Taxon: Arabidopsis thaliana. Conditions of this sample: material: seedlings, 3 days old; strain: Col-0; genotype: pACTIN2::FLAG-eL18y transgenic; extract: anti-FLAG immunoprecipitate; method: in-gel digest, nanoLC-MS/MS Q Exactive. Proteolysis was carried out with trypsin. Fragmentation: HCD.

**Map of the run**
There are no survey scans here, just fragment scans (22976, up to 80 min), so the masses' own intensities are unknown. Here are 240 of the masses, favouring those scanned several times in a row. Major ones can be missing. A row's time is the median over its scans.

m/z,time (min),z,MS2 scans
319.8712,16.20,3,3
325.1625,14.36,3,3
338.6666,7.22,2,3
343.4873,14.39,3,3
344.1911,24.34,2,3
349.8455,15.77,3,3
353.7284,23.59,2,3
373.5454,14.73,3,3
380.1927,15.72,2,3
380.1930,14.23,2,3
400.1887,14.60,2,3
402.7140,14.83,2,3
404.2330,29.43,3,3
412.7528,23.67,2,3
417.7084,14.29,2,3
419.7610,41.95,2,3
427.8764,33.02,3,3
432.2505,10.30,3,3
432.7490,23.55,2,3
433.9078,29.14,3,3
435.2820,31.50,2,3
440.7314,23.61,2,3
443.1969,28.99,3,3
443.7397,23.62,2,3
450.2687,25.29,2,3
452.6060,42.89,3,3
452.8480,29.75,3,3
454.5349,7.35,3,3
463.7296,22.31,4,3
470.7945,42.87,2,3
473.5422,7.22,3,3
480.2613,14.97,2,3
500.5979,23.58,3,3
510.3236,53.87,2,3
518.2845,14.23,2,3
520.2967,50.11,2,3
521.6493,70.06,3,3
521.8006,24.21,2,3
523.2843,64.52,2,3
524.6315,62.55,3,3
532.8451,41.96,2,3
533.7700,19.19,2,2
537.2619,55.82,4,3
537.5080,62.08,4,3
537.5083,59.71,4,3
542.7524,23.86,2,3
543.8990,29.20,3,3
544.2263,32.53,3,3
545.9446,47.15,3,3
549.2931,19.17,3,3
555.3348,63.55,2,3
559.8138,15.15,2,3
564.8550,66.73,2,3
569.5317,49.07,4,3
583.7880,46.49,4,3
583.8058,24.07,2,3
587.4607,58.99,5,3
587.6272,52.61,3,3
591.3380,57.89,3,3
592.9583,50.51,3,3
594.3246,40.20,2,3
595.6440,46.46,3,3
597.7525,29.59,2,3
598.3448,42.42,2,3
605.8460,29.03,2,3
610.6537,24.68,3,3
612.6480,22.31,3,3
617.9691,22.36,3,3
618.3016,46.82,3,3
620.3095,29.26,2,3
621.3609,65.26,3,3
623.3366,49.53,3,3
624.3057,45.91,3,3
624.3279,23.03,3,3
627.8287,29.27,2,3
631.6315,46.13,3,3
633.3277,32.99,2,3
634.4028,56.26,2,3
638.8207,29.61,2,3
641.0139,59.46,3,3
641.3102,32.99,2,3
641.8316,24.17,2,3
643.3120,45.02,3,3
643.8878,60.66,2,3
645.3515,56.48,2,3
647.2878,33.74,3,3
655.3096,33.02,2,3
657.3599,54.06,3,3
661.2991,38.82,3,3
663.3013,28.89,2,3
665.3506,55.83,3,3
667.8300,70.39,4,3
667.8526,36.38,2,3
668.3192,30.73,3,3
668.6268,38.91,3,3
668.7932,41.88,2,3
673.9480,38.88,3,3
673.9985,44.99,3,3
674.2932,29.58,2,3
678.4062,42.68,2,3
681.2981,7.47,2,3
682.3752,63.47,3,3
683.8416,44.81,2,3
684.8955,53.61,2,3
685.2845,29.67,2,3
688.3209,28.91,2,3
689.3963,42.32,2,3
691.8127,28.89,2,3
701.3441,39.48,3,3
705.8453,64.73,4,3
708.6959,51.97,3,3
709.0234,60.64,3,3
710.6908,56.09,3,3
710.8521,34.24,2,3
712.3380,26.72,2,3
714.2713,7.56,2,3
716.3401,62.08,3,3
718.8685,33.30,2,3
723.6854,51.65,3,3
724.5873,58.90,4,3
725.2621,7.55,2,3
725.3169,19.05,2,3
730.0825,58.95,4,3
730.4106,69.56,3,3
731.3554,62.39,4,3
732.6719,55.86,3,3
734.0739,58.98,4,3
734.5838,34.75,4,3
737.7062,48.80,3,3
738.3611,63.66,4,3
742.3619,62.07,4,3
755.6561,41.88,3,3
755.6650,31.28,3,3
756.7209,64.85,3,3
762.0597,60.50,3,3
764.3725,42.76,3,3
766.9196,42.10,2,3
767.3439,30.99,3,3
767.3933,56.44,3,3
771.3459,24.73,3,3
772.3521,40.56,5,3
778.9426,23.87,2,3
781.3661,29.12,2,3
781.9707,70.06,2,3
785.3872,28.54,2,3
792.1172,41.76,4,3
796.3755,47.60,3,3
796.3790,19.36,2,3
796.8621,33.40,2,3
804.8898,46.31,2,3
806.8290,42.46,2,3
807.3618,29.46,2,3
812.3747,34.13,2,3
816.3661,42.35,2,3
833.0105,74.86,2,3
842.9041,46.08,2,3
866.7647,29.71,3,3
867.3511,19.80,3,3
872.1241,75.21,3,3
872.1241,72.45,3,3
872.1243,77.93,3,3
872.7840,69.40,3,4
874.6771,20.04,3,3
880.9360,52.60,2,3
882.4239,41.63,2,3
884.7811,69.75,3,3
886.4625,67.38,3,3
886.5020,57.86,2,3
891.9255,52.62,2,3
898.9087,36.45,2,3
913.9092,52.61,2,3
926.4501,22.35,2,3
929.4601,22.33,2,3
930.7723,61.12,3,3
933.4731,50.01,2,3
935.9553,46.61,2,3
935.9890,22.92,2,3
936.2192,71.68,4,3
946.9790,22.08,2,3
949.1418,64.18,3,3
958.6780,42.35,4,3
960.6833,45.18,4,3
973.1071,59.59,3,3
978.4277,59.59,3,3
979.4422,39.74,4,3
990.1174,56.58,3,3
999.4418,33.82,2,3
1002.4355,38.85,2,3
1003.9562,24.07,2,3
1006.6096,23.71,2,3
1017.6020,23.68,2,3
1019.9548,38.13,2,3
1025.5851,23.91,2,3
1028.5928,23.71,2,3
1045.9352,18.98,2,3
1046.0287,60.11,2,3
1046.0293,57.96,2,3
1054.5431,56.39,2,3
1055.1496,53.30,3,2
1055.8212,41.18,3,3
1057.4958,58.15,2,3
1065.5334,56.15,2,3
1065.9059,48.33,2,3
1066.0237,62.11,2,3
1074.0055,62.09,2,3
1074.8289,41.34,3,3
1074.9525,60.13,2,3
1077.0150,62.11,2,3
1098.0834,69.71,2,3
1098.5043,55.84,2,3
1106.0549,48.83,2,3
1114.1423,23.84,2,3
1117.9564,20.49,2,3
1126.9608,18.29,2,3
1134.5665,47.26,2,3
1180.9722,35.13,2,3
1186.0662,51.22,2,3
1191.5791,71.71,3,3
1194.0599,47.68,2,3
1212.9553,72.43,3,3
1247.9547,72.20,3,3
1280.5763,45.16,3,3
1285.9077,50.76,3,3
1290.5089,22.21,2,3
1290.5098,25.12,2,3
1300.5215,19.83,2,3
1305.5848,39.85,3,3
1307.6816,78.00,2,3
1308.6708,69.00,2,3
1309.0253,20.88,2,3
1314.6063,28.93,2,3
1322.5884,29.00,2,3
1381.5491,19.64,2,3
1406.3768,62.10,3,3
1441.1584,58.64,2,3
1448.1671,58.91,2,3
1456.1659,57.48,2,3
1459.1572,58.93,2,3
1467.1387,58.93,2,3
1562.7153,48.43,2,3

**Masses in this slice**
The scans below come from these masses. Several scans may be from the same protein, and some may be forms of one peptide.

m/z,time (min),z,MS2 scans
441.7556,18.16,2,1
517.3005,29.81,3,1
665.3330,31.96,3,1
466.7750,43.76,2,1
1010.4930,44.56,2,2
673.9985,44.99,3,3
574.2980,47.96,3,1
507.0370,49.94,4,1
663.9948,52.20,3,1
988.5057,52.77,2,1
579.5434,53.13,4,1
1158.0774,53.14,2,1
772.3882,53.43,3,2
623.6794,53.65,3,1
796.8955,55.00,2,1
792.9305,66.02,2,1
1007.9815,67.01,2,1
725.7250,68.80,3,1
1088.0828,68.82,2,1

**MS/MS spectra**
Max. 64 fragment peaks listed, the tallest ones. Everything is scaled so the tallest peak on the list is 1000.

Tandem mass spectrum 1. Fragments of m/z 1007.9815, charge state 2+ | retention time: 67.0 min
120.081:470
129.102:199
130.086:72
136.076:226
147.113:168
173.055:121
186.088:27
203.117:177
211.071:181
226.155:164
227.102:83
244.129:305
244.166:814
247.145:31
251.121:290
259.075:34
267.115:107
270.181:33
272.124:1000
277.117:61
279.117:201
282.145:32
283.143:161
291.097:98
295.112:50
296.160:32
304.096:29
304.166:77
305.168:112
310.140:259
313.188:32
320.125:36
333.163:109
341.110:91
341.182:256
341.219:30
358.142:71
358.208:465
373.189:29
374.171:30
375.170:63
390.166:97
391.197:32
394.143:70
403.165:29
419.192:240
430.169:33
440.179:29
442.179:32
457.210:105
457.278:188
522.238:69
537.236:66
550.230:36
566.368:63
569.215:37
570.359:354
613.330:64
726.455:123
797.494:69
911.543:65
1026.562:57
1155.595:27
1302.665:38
What each peak is:
ion	m/z
y1 +K	147.113
y2 +P	244.166
y3 +N	358.208
y4 +V	457.278
y5 +I	570.359
y7 +GV	726.455
y8 +A	797.494
y9 +N	911.543
y10 +D	1026.562
y11 +E	1155.595
y12 +F	1302.665
b2 +DG	173.055
b3 +V	272.124
b4 +F	419.192
b5 +M	550.230
y1-H2O	129.102
y1-NH3	130.086
y2-H2O	226.155
y3-NH3	341.182
a3	244.129
a4	391.197
a5	522.238
internal NA	186.088
internal VF	247.145
internal FM-CO	251.121
internal MY-CO	267.115
internal GVI	270.181
internal FE	277.117
internal FM	279.117
internal MY	295.112
internal GVF	304.166
internal AGVI	341.219
internal YFE	440.179
internal FMY	442.179
immonium F	120.081
immonium Y	136.076
Possible identities:
1) DGVFMYFEDNAGVIVNPK, probability 0.99

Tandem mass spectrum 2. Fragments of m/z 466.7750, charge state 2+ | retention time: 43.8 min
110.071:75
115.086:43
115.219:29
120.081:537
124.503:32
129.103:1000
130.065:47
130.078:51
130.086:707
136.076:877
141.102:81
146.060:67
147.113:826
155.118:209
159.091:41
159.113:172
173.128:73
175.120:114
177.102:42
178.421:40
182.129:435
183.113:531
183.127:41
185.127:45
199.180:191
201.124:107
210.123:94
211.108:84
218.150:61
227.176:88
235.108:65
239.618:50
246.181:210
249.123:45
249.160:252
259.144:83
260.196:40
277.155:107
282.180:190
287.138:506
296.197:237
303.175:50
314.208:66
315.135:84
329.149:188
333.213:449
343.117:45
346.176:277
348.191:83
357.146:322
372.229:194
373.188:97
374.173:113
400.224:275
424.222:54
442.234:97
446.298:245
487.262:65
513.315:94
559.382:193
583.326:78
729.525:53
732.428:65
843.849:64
What each peak is:
ion	m/z
y1 +K	147.113
y2 +V	246.181
y3 +S	333.213
y4 +I	446.298
y5 +I	559.382
b2 +N[Ammonia-loss]L	211.108
b3 +Y	374.173
y1-H2O	129.103
y1-NH3	130.086
b3-NH3	357.146
a2	183.113
a3	346.176
internal IS-CO	173.128
internal II-CO	199.180
internal IS	201.124
internal II	227.176
internal LY-CO	249.160
internal LY	277.155
internal IIS-H2O	296.197
internal IIS	314.208
immonium Y	136.076
Possible identities:
1) N[Ammonia-loss]LYIISVK, probability 0.70

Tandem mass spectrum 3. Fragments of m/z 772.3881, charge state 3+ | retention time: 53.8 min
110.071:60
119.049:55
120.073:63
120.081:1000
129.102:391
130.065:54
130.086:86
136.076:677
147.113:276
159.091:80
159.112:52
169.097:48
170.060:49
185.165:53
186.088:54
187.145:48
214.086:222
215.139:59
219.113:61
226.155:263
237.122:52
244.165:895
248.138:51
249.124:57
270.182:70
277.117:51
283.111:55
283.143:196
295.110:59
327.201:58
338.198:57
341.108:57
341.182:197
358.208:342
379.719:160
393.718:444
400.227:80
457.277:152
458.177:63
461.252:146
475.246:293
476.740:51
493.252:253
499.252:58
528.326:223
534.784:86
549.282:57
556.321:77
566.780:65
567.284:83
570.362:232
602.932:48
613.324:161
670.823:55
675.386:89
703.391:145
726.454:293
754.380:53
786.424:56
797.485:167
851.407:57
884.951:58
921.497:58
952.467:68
Against scan 1, the neutral mass is about 300.19 Da heavier. Recurring here: that scan's y1, y2, y3, y4, y5, y7 and y8.
What each peak is:
ion	m/z
y1 +K	147.113
y2 +P	244.165
y3 +N	358.208
y4 +V	457.277
y5 +I	570.362
y7 +GV	726.454
y8 +A	797.485
b3 +RKD	400.227
b5 +GV	556.321
b6 +F	703.391
y1-H2O	129.102
y1-NH3	130.086
y2-H2O	226.155
y3-NH3	341.182
b7-CH4SO	786.424
a5	528.326
internal NA	186.088
internal FE-CO	249.124
internal GVI	270.182
internal FE	277.117
internal FM[Oxidation]	295.110
internal IVN	327.201
internal FM[Oxidation]Y	458.177
immonium F	120.081
immonium Y	136.076
Possible identities:
1) RKDGVFM[Oxidation]YFEDNAGVIVNPK, probability 0.99

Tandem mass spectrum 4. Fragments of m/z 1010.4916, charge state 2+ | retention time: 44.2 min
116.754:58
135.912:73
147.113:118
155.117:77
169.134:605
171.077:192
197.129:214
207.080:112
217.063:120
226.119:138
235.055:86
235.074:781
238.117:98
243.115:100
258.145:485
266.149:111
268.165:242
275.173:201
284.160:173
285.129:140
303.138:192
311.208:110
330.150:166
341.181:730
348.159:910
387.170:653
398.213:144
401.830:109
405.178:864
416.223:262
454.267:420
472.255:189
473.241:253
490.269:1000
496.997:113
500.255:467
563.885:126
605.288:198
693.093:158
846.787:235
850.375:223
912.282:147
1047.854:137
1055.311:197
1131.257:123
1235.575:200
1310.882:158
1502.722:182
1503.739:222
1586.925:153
What each peak is:
ion	m/z
y1 +K	147.113
y3 +GA	275.173
y5 +NT	490.269
y6 +D	605.288
y8 +C[Propionamide]A	850.375
y12	1235.575
y15 +PVA	1502.722
b2 +M[Oxidation]S	235.074
b3 +L	348.159
b4 +G	405.178
y3-NH3	258.145
y5-H2O	472.255
y5-NH3	473.241
b2-CH4SO	171.077
b2-H2O	217.063
b3-CH4SO	284.160
b3-H2O	330.150
b4-CH4SO	341.181
b4-H2O	387.170
b5-CH4SO	454.267
b5-H2O	500.255
a2	207.080
internal PV-CO	169.134
internal PV	197.129
internal GLP	268.165
Possible identities:
1) M[Oxidation]SLGLPVAATVNC[Propionamide]ADNTGAK, probability 0.75

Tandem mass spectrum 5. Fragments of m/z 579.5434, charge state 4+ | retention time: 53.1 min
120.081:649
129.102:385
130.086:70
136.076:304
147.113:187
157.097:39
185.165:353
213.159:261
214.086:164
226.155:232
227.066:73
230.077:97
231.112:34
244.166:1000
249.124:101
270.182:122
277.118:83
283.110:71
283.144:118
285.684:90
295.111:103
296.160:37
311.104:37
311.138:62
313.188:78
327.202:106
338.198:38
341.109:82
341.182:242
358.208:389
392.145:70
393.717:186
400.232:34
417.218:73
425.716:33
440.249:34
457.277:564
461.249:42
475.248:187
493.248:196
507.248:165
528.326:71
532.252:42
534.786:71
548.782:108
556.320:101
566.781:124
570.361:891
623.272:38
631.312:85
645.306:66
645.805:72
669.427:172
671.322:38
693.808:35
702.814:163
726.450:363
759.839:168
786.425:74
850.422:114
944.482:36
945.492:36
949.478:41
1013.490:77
Same neutral mass as scan 3, at another charge. Shared peaks include that scan's b3, b5, y1, y2, y3, y4, y5 and y7.
What each peak is:
ion	m/z
y1 +K	147.113
y2 +P	244.166
y3 +N	358.208
y4 +V	457.277
y5 +I	570.361
y5++	285.684
y6 +V	669.427
y7 +G	726.450
b3 +RKD	400.232
b5 +GV	556.320
b7 +FM[Oxidation]	850.422
b7++	425.716
b8 +Y	1013.490
b8++	507.248
b10++ +FE	645.306
b11++ +D	702.814
b12++ +N	759.839
y1-H2O	129.102
y1-NH3	130.086
y2-H2O	226.155
y3-NH3	341.182
y4-NH3	440.249
b7-CH4SO	786.425
b11-H2O++	693.808
a5	528.326
internal GV	157.097
internal VI-CO	185.165
internal VI	213.159
internal DN	230.077
internal FE-CO	249.124
internal GVI	270.182
internal FE	277.118
internal M[Oxidation]Y-CO	283.110
internal YF-CO	283.144
internal FM[Oxidation]	295.111
internal M[Oxidation]Y	311.104
internal YF	311.138
internal IVN	327.202
internal FED	392.145
immonium F	120.081
immonium Y	136.076
b10++ 13C	645.805
Possible identities:
1) RKDGVFM[Oxidation]YFEDNAGVIVNPK, probability 0.99

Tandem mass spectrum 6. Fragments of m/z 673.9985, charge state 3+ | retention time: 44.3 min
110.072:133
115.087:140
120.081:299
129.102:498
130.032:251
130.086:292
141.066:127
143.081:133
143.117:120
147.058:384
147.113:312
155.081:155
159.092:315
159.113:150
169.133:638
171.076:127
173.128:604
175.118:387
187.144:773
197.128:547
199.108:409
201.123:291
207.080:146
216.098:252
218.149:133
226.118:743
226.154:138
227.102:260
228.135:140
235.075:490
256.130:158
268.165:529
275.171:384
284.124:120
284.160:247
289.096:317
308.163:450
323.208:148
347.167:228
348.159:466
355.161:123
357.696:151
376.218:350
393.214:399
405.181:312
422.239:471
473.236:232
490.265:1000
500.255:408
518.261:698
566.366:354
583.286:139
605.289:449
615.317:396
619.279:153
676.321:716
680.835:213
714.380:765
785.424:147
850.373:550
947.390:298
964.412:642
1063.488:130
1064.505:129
What each peak is:
ion	m/z
y1 +K	147.113
y2 +A	218.149
y3 +G	275.171
y4 +T	376.218
y5 +N	490.265
y6 +D	605.289
y7 +A	676.321
y8 +C[Propionamide]	850.373
y9 +N	964.412
y10 +V	1063.488
b2 +M[Oxidation]S	235.075
b3 +L	348.159
b4 +G	405.181
b5 +L	518.261
b6 +P	615.317
b7 +V	714.380
b8 +A	785.424
y1-H2O	129.102
y1-NH3	130.086
y2-NH3	201.123
y5-NH3	473.236
y9-NH3	947.390
b2-CH4SO	171.076
b3-CH4SO	284.160
b5-H2O	500.255
a2	207.080
internal AA-CO	115.087
internal AA	143.081
internal PV-CO	169.133
internal PV	197.128
internal NT	216.098
internal GLP	268.165
internal NC[Propionamide]	289.096
Possible identities:
1) M[Oxidation]SLGLPVAATVNC[Propionamide]ADNTGAK, probability 0.90

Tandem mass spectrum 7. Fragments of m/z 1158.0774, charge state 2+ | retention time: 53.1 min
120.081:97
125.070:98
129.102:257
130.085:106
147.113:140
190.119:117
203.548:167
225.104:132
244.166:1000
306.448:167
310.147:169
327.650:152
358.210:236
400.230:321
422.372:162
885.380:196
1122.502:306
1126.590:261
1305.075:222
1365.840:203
Same neutral mass as scan 3, in a different charge state. The peaks in common include scan 3's b3, y1, y2 and y3.
What each peak is:
ion	m/z
y1 +K	147.113
y2 +P	244.166
y3 +N	358.210
b3 +RKD	400.230
y1-H2O	129.102
y1-NH3	130.085
immonium F	120.081
Possible identities:
1) RKDGVFM[Oxidation]YFEDNAGVIVNPK, probability 0.60

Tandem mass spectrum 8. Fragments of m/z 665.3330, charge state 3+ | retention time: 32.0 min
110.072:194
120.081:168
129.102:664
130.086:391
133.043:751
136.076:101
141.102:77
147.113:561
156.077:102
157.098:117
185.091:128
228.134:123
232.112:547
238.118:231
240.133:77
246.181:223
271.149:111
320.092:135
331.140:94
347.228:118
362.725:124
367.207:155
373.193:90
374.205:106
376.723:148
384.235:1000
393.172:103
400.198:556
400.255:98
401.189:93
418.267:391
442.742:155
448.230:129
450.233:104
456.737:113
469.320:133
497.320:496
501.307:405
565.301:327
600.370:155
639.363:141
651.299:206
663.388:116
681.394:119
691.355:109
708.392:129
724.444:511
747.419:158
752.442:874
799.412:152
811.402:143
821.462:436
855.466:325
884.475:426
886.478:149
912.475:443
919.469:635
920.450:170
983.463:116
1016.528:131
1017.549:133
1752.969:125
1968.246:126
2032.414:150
What each peak is:
ion	m/z
y1 +K	147.113
y2 +V	246.181
y3 +T	347.228
y4 +A	418.267
y5 +M[Oxidation]	565.301
y7 +M[Oxidation]V	811.402
y9 +GD	983.463
b2 +LN	228.134
b3 +R	384.235
b4 +L	497.320
b6 +PS	681.394
b7 +A	752.442
b7++	376.723
b8 +C[Carbamidomethyl]	912.475
b8++	456.737
y1-H2O	129.102
y1-NH3	130.086
y4-H2O	400.255
y6-CH4SO	600.370
b3-NH3	367.207
b6-H2O	663.388
b8-NH3++	448.230
a4	469.320
a7	724.444
a8	884.475
internal GDM[Oxidation]	320.092
immonium C(cam)	133.043
Possible identities:
1) LNRLPSAC[Carbamidomethyl]VGDM[Oxidation]VM[Oxidation]ATVK, probability 0.99

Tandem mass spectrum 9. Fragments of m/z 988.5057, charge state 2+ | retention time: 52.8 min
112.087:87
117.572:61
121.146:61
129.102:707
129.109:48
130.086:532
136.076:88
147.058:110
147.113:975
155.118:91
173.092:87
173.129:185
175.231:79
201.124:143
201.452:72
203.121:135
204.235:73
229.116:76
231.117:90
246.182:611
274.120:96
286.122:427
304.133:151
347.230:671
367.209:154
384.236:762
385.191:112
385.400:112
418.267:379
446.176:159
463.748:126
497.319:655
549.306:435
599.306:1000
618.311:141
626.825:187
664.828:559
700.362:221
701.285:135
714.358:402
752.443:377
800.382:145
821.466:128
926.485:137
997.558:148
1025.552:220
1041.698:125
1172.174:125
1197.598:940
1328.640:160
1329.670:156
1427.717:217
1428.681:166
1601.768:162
Against scan 8, this peptide measures about 17.98 Da lighter. Shared peaks include that scan's b3, b4, b7, y1, y2, y3 and y4.
What each peak is:
ion	m/z
y1 +K	147.113
y2 +V	246.182
y3 +T	347.230
y4 +A	418.267
y5 +M	549.306
b3 +LNR	384.236
b4 +L	497.319
b7 +PSA	752.443
b8 +C[Propionamide]	926.485
b9 +V	1025.552
b11 +GD	1197.598
b11++	599.306
b12 +M	1328.640
b12++	664.828
b13 +V	1427.717
b13++	714.358
y1-H2O	129.102
y1-NH3	130.086
b3-NH3	367.209
a9	997.558
internal AT	173.092
internal TV-CO	173.129
internal TV	201.124
internal MV-CO	203.121
internal MV	231.117
internal C[Propionamide]V	274.120
internal MAT-H2O	286.122
internal MAT	304.133
immonium R-NH3	112.087
Possible identities:
1) LNRLPSAC[Propionamide]VGDMVMATVK, probability 0.75

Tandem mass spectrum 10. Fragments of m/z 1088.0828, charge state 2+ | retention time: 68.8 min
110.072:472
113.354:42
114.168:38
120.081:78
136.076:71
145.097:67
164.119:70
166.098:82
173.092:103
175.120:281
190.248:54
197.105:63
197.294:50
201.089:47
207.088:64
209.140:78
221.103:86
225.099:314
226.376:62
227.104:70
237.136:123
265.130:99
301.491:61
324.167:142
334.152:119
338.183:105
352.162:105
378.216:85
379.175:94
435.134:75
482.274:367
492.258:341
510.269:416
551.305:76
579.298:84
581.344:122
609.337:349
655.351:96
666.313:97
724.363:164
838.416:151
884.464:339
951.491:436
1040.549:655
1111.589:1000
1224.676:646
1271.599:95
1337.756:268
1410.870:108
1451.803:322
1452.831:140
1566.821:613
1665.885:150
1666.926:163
What each peak is:
ion	m/z
y1 +R	175.120
y2 +Y	338.183
y5 +GFL	655.351
y7 +TQ	884.464
y9 +GV	1040.549
y10 +A	1111.589
y11 +I	1224.676
y12 +L	1337.756
y13 +N	1451.803
y14 +D	1566.821
y15 +V	1665.885
b2 +TA	173.092
b5 +LSH	510.269
b6 +V	609.337
b7 +D	724.363
b8 +N	838.416
b9 +L	951.491
b5-H2O	492.258
a2	145.097
a5	482.274
a6	581.344
internal SH-CO	197.105
internal SH-H2O	207.088
internal HV-CO	209.140
internal SH	225.099
internal HV	237.136
internal SHV	324.167
internal HVD	352.162
immonium H	110.072
immonium F	120.081
immonium Y	136.076
Possible identities:
1) TALSHVDNLIAGVTQGFLYR, probability 0.99

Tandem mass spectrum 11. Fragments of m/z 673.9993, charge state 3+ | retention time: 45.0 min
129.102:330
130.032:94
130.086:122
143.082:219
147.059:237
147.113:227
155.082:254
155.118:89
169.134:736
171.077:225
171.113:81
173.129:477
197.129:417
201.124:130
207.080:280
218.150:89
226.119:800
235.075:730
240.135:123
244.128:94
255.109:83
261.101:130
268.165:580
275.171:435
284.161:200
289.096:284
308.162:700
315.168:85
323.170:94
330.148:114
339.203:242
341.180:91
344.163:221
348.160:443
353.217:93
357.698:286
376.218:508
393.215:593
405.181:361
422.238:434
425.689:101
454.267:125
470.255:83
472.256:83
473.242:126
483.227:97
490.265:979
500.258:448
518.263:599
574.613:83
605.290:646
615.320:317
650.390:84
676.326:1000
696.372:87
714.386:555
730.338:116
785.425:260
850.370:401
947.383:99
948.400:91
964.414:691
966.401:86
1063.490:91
Same precursor as scan 6. The peaks in common include that scan's y3, y4, y5, y6, y7, y8, y9 and y10.
What each peak is:
ion	m/z
y1 +K	147.113
y2 +A	218.150
y3 +G	275.171
y4 +T	376.218
y5 +N	490.265
y6 +D	605.290
y7 +A	676.326
y8 +C[Propionamide]	850.370
y8++	425.689
y9 +N	964.414
y10 +V	1063.490
b2 +M[Oxidation]S	235.075
b3 +L	348.160
b4 +G	405.181
b5 +L	518.263
b6 +P	615.320
b7 +V	714.386
b8 +A	785.425
y1-H2O	129.102
y1-NH3	130.086
y2-NH3	201.124
y5-H2O	472.256
y5-NH3	473.242
y9-NH3	947.383
b2-CH4SO	171.077
b3-CH4SO	284.161
b3-H2O	330.148
b4-CH4SO	341.180
b5-CH4SO	454.267
b5-H2O	500.258
b7-CH4SO	650.390
b7-H2O	696.372
a2	207.080
internal AA	143.082
internal PV-CO	169.134
internal LG	171.113
internal PV	197.129
internal AAT-H2O	226.119
internal AAT	244.128
internal NC[Propionamide]-CO	261.101
internal GLP	268.165
internal NC[Propionamide]	289.096
internal TVN	315.168
internal PVAA	339.203
Possible identities:
1) M[Oxidation]SLGLPVAATVNC[Propionamide]ADNTGAK, probability 0.90

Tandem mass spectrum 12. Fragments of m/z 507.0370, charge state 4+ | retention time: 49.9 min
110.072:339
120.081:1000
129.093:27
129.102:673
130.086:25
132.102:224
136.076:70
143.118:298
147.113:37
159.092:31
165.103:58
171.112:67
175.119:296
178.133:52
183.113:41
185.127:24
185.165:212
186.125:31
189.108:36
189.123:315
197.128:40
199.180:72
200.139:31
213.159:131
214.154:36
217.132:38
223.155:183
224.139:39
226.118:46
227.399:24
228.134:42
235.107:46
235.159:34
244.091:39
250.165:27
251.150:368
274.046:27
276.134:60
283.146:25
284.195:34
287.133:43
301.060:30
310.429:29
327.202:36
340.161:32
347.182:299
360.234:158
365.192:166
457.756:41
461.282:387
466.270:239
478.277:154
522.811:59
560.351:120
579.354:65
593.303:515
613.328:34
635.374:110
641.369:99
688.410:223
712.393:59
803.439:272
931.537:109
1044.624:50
What each peak is:
ion	m/z
y1 +R	175.119
y3 +GK	360.234
y4 +T	461.282
y5 +V	560.351
y6 +Q	688.410
y7 +D	803.439
y8 +K	931.537
y8++	466.270
y9 +I	1044.624
y9++	522.811
y10++ +L	579.354
b2 +HL	251.150
b3 +N	365.192
b4 +L	478.277
b5 +D	593.303
y8-NH3++	457.756
b3-H2O	347.182
a2	223.155
internal GK	186.125
internal LN-CO	200.139
internal LN	228.134
internal DQ	244.091
internal FQ	276.134
immonium H	110.072
immonium F	120.081
Possible identities:
1) HLNLDFQLIKDQVTGKR, probability 0.99

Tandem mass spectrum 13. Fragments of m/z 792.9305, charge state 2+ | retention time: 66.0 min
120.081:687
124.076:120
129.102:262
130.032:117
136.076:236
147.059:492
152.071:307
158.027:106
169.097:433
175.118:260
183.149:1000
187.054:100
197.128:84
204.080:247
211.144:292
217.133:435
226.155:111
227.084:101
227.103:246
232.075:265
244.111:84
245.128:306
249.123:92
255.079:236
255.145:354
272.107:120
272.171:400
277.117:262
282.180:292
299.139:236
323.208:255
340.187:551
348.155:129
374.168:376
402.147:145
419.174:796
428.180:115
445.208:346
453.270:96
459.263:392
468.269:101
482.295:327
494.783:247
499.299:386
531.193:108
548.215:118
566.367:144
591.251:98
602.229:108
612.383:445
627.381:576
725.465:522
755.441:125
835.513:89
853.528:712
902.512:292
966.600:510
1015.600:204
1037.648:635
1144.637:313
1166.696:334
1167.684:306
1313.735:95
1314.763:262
What each peak is:
ion	m/z
y1 +R	175.118
y2 +P	272.171
y4 +NL	499.299
y5 +I	612.383
y6 +I	725.465
y7 +Q	853.528
y8 +I	966.600
y9 +A	1037.648
y10 +E	1166.696
b2 +C[Propionamide]P	272.107
b3 +F	419.174
b4 +E	548.215
y2-NH3	255.145
a1	147.059
a2	244.111
internal FEA	348.155
internal PFE	374.168
internal PFEA	445.208
immonium F	120.081
Possible identities:
1) C[Propionamide]PFEAIQIINLPR, probability 0.75

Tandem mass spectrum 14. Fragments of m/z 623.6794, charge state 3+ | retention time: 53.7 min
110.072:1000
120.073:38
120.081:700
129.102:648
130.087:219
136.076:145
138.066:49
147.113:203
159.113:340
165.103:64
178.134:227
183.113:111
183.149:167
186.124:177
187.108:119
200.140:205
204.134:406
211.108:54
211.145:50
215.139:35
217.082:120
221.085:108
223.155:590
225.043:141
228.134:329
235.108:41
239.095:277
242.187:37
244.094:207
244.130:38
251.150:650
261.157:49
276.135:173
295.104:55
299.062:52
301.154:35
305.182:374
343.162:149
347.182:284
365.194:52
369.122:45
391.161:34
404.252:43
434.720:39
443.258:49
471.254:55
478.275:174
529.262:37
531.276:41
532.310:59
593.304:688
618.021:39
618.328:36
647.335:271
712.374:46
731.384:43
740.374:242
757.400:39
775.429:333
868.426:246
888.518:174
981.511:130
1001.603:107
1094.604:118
Against scan 12, the neutral mass is about 156.10 Da lighter. Shared peaks include that scan's b2, b3, b4 and b5. Moved by the same mass: that scan's y3 to 204.134 (y2 here), y4 to 305.182 (y3 here), y5 to 404.252 (y4 here), y6 to 532.310 (y5 here), y7 to 647.335 (y6 here).
What each peak is:
ion	m/z
y1 +K	147.113
y2 +G	204.134
y3 +T	305.182
y4 +V	404.252
y5 +Q	532.310
y6 +D	647.335
y7 +K	775.429
y8 +I	888.518
y9 +L	1001.603
b2 +HL	251.150
b3 +N	365.194
b4 +L	478.275
b5 +D	593.304
b6 +F	740.374
b7 +Q	868.426
b7++	434.720
b8 +L	981.511
b9 +I	1094.604
y1-H2O	129.102
y1-NH3	130.087
y2-H2O	186.124
y2-NH3	187.108
b3-H2O	347.182
a2	223.155
a6	712.374
internal LN-CO	200.140
internal LN	228.134
internal IK	242.187
internal DQ	244.094
internal KD	244.130
internal FQ	276.135
internal NLD	343.162
internal DFQ	391.161
internal KDQV	471.254
immonium H	110.072
immonium F	120.081
Possible identities:
1) HLNLDFQLIKDQVTGK, probability 0.99

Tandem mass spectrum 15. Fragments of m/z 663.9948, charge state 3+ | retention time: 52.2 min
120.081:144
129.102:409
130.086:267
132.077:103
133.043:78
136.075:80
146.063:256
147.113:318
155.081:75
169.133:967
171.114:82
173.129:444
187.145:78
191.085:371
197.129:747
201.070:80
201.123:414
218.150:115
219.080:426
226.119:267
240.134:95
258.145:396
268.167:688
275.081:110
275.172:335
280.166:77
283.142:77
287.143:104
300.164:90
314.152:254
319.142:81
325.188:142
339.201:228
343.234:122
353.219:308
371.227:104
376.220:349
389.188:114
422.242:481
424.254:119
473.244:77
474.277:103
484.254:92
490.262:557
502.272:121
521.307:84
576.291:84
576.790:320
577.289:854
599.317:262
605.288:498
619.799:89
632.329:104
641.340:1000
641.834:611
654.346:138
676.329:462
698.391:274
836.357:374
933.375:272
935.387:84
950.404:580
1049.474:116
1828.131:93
Against scan 6, this peptide measures about 30.01 Da lighter. Recurring here: that scan's y1, y2, y3, y4, y5, y6 and y7.
What each peak is:
ion	m/z
y1 +K	147.113
y2 +A	218.150
y3 +G	275.172
y4 +T	376.220
y5 +N	490.262
y6 +D	605.288
y7 +A	676.329
y8 +C[Carbamidomethyl]	836.357
y9 +N	950.404
y10 +V	1049.474
b2 +MS	219.080
b4 +LG	389.188
b5 +L	502.272
b6 +P	599.317
b7 +V	698.391
y1-H2O	129.102
y1-NH3	130.086
y2-NH3	201.123
y3-NH3	258.145
y9-NH3	933.375
b2-H2O	201.070
b3-H2O	314.152
b5-H2O	484.254
a2	191.085
a5	474.277
internal PV-CO	169.133
internal LG	171.114
internal PV	197.129
internal GLP	268.167
internal NC[Carbamidomethyl]	275.081
internal PVAA	339.201
internal SLGL	371.227
immonium C(cam)	133.043
Possible identities:
1) MSLGLPVAATVNC[Carbamidomethyl]ADNTGAK, probability 0.99

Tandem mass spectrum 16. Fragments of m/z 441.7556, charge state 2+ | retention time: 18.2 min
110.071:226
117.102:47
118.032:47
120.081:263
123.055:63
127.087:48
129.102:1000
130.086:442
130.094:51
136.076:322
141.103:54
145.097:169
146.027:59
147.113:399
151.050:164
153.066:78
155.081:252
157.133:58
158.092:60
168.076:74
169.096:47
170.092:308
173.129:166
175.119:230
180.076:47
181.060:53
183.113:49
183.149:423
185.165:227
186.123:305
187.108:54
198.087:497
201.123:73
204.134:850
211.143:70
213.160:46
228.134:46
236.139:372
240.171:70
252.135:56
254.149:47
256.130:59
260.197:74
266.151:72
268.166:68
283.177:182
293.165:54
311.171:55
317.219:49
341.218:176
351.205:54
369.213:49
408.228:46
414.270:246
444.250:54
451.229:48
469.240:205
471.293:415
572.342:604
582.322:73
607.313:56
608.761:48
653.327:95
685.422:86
What each peak is:
ion	m/z
y1 +K	147.113
y2 +G	204.134
y3 +I	317.219
y4 +P	414.270
y5 +G	471.293
y6 +T	572.342
y7 +I	685.422
b3 +GS[Dehydrated]A	198.087
b4 +I	311.171
b6 +TG	469.240
y1-H2O	129.102
y1-NH3	130.086
y2-H2O	186.123
y2-NH3	187.108
b3-H2O	180.076
b6-H2O	451.229
a3	170.092
a4	283.177
internal GP-CO	127.087
internal GP	155.081
internal PI-CO	183.149
internal PI	211.143
internal S[Dehydrated]AI-H2O	236.139
internal S[Dehydrated]AI	254.149
internal TGP	256.130
internal GPI	268.166
internal ITGP	369.213
Possible identities:
1) GS[Dehydrated]AITGPIGK, probability 0.85

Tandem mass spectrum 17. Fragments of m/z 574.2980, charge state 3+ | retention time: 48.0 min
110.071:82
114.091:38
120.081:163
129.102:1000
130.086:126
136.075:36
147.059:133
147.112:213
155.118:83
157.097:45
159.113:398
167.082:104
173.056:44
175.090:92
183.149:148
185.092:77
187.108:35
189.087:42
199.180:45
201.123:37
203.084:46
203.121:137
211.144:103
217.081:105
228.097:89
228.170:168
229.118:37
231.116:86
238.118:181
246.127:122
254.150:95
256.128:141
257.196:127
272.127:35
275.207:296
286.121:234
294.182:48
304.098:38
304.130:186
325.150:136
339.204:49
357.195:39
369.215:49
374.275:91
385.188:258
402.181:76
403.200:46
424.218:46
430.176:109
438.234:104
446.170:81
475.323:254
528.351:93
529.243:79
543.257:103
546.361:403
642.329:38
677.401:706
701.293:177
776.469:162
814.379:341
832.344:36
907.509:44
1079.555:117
What each peak is:
ion	m/z
y1 +K	147.112
y2 +K	275.207
y3 +V	374.275
y4 +T	475.323
y5 +A	546.361
y6 +M	677.401
y6++	339.204
y7 +V	776.469
y8 +M	907.509
y10 +GD	1079.555
b2 +LP	211.144
b4 +SA	369.215
b5 +C[Propionamide]	543.257
b6 +V	642.329
b8 +GD	814.379
y1-H2O	129.102
y1-NH3	130.086
y2-H2O	257.196
y5-H2O	528.351
a2	183.149
internal PSA-H2O	238.118
internal PSA	256.128
internal MAT-H2O	286.121
internal GDM	304.098
internal MAT	304.130
internal AC[Propionamide]VG	402.181
internal VMAT	403.200
internal PSAC[Propionamide]	430.176
internal C[Propionamide]VGD	446.170
internal PSAC[Propionamide]V	529.243
Possible identities:
1) LPSAC[Propionamide]VGDMVMATVKK, probability 0.70

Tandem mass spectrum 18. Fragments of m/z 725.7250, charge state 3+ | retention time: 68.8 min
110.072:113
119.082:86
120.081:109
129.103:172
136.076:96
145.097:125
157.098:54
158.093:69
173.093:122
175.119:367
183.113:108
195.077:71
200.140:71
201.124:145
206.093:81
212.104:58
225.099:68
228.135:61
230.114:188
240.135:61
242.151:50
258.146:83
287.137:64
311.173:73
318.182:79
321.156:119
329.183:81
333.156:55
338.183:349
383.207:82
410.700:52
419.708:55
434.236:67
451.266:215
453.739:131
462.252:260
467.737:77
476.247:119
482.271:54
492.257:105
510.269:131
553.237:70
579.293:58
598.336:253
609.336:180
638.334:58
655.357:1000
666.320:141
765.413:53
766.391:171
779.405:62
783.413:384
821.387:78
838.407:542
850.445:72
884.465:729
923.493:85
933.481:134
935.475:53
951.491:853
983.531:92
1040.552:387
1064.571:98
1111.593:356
Same neutral mass as scan 10, in a different charge state and at about the same time. Recurring here: that scan's b8, b9, y1, y2, y5, y7, y9 and y10.
What each peak is:
ion	m/z
y1 +R	175.119
y2 +Y	338.183
y3 +L	451.266
y4 +F	598.336
y5 +G	655.357
y6 +Q	783.413
y7 +T	884.465
y8 +V	983.531
y9 +G	1040.552
y10 +A	1111.593
b2 +TA	173.093
b5 +LSH	510.269
b6 +V	609.336
b8 +DN	838.407
b8++	419.708
b9 +L	951.491
b9++	476.247
b10 +I	1064.571
y1-NH3	158.093
y2-NH3	321.156
y3-NH3	434.236
y5-NH3	638.334
y6-NH3	766.391
b5-H2O	492.257
b8-NH3	821.387
b8-H2O++	410.700
b9-H2O	933.481
b9-NH3++	467.737
a2	145.097
a5	482.271
a9	923.493
internal GV-CO	129.103
internal GV	157.098
internal LS-H2O	183.113
internal NL-CO	200.140
internal LS	201.124
internal TQ-H2O	212.104
internal SH	225.099
internal NL	228.135
internal TQ	230.114
internal GVT-H2O	240.135
internal IAG	242.151
internal GVT	258.146
internal TQG	287.137
internal VTQ-H2O	311.173
internal GFL	318.182
internal VTQ	329.183
internal QGF	333.156
immonium H	110.072
immonium F	120.081
immonium Y	136.076
Possible identities:
1) TALSHVDNLIAGVTQGFLYR, probability 0.99

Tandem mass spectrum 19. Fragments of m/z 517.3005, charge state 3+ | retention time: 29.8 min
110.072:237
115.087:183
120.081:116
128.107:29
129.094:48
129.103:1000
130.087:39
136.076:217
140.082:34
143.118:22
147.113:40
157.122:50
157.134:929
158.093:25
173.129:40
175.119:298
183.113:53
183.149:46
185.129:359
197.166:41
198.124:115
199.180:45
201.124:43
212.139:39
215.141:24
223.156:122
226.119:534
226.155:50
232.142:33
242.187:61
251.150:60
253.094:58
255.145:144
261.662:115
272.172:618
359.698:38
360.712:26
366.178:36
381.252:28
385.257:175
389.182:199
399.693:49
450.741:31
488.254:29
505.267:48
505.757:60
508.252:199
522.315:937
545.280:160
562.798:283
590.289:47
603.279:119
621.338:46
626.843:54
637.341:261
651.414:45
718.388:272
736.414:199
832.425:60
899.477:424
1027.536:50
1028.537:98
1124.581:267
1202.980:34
What each peak is:
ion	m/z
y1 +R	175.119
y2 +P	272.172
y3 +I	385.257
y4 +H	522.315
y4++	261.662
y5 +D	637.341
y6 +V	736.414
y7 +Y	899.477
y8 +Q	1027.536
y9 +P	1124.581
y9++	562.798
y10++ +K	626.843
b2 +AI	185.129
b6	651.414
y1-NH3	158.093
y2-NH3	255.145
y8-H2O++	505.267
y8-NH3++	505.757
a2	157.134
internal PQ-CO	198.124
internal HI-CO	223.156
internal PQ	226.119
internal KP	226.155
internal IK	242.187
internal HI	251.150
internal DH	253.094
internal DHI	366.178
internal PQY	389.182
internal PQYV	488.254
internal PQYVD	603.279
immonium H	110.072
immonium Y	136.076
Possible identities:
1) AIIKPQYVDHIPR, probability 0.99

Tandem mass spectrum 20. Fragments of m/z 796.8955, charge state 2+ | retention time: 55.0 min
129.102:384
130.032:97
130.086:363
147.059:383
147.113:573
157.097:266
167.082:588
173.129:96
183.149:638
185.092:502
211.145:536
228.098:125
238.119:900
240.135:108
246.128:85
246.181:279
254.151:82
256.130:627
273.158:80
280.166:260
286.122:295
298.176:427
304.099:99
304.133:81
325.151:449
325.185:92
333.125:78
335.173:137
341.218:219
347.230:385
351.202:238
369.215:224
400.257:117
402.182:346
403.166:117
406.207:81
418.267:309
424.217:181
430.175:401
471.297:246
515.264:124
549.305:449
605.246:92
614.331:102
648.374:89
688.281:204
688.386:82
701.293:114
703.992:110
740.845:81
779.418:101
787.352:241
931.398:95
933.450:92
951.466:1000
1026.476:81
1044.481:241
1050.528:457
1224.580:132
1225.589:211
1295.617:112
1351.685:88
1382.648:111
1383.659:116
Compared with scan 8, this peptide measures about 401.20 Da lighter. The peaks in common include scan 8's y1, y2, y3 and y4.
What each peak is:
ion	m/z
y1 +K	147.113
y2 +V	246.181
y3 +T	347.230
y4 +A	418.267
y5 +M	549.305
y6 +V	648.374
y7 +M	779.418
y9 +GD	951.466
y10 +V	1050.528
y11 +C[Propionamide]	1224.580
y12 +A	1295.617
y13 +S	1382.648
b2 +LP	211.145
b3 +S	298.176
b4 +A	369.215
b10	1044.481
y1-H2O	129.102
y1-NH3	130.086
y4-H2O	400.257
y9-H2O	933.450
b3-H2O	280.166
b4-H2O	351.202
b10-H2O	1026.476
a2	183.149
a4	341.218
internal VG	157.097
internal PS-H2O	167.082
internal PS	185.092
internal PSA-H2O	238.119
internal PSA	256.130
internal MAT-H2O	286.122
internal GDM	304.099
internal MAT	304.133
internal SAC[Propionamide]	333.125
internal AC[Propionamide]VG	402.182
internal VGDM	403.166
internal PSAC[Propionamide]	430.175
y13 13C	1383.659
Possible identities:
1) LPSAC[Propionamide]VGDMVMATVK, probability 0.90

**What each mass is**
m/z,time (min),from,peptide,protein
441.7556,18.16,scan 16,GS[Dehydrated]AITGPIGK,RPL23A
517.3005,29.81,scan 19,AIIKPQYVDHIPR,ABCE2
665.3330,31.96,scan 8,LNRLPSAC[Carbamidomethyl]VGDM[Oxidation]VM[Oxidation]ATVK,RPL23A
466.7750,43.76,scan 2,N[Ammonia-loss]LYIISVK (uncertain),"RPL23A, if the peptide is right"
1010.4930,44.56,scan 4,M[Oxidation]SLGLPVAATVNC[Propionamide]ADNTGAK (uncertain),"RPL23A, if the peptide is right"
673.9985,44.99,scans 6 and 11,M[Oxidation]SLGLPVAATVNC[Propionamide]ADNTGAK,RPL23A
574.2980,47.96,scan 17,LPSAC[Propionamide]VGDMVMATVKK (uncertain),"RPL23A, if the peptide is right"
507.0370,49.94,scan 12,HLNLDFQLIKDQVTGKR,RPL9D
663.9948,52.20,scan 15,MSLGLPVAATVNC[Carbamidomethyl]ADNTGAK,RPL23A
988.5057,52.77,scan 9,LNRLPSAC[Propionamide]VGDMVMATVK (uncertain),"RPL23A, if the peptide is right"
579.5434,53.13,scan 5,RKDGVFM[Oxidation]YFEDNAGVIVNPK,RPL23A
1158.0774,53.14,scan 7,RKDGVFM[Oxidation]YFEDNAGVIVNPK (uncertain),"RPL23A, if the peptide is right"
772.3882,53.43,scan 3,RKDGVFM[Oxidation]YFEDNAGVIVNPK,RPL23A
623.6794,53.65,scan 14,HLNLDFQLIKDQVTGK,RPL9D
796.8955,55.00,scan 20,LPSAC[Propionamide]VGDMVMATVK,RPL23A
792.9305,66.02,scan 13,C[Propionamide]PFEAIQIINLPR (uncertain),"ABCE2, if the peptide is right"
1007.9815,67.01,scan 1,DGVFMYFEDNAGVIVNPK,RPL23A
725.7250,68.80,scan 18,TALSHVDNLIAGVTQGFLYR,RPL9D
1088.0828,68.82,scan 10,TALSHVDNLIAGVTQGFLYR,RPL9D

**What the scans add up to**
- Scans 1, 3, 5, 6, 8, 11, 15, 16 and 20: 6 peptides of Large ribosomal subunit protein uL14x/uL14z/uL14y (RPL23A, P49690). These scans cover residues 16-35, 49-66, 90-109 and 114-123 of its 140 residues. Scans 2, 4, 7, 9 and 17 may belong here too.
- Scans 10, 12, 14 and 18: 3 peptides of Large ribosomal subunit protein uL6x (RPL9D, Q9SZX9). These scans cover residues 40-56 and 75-94 of its 194 residues.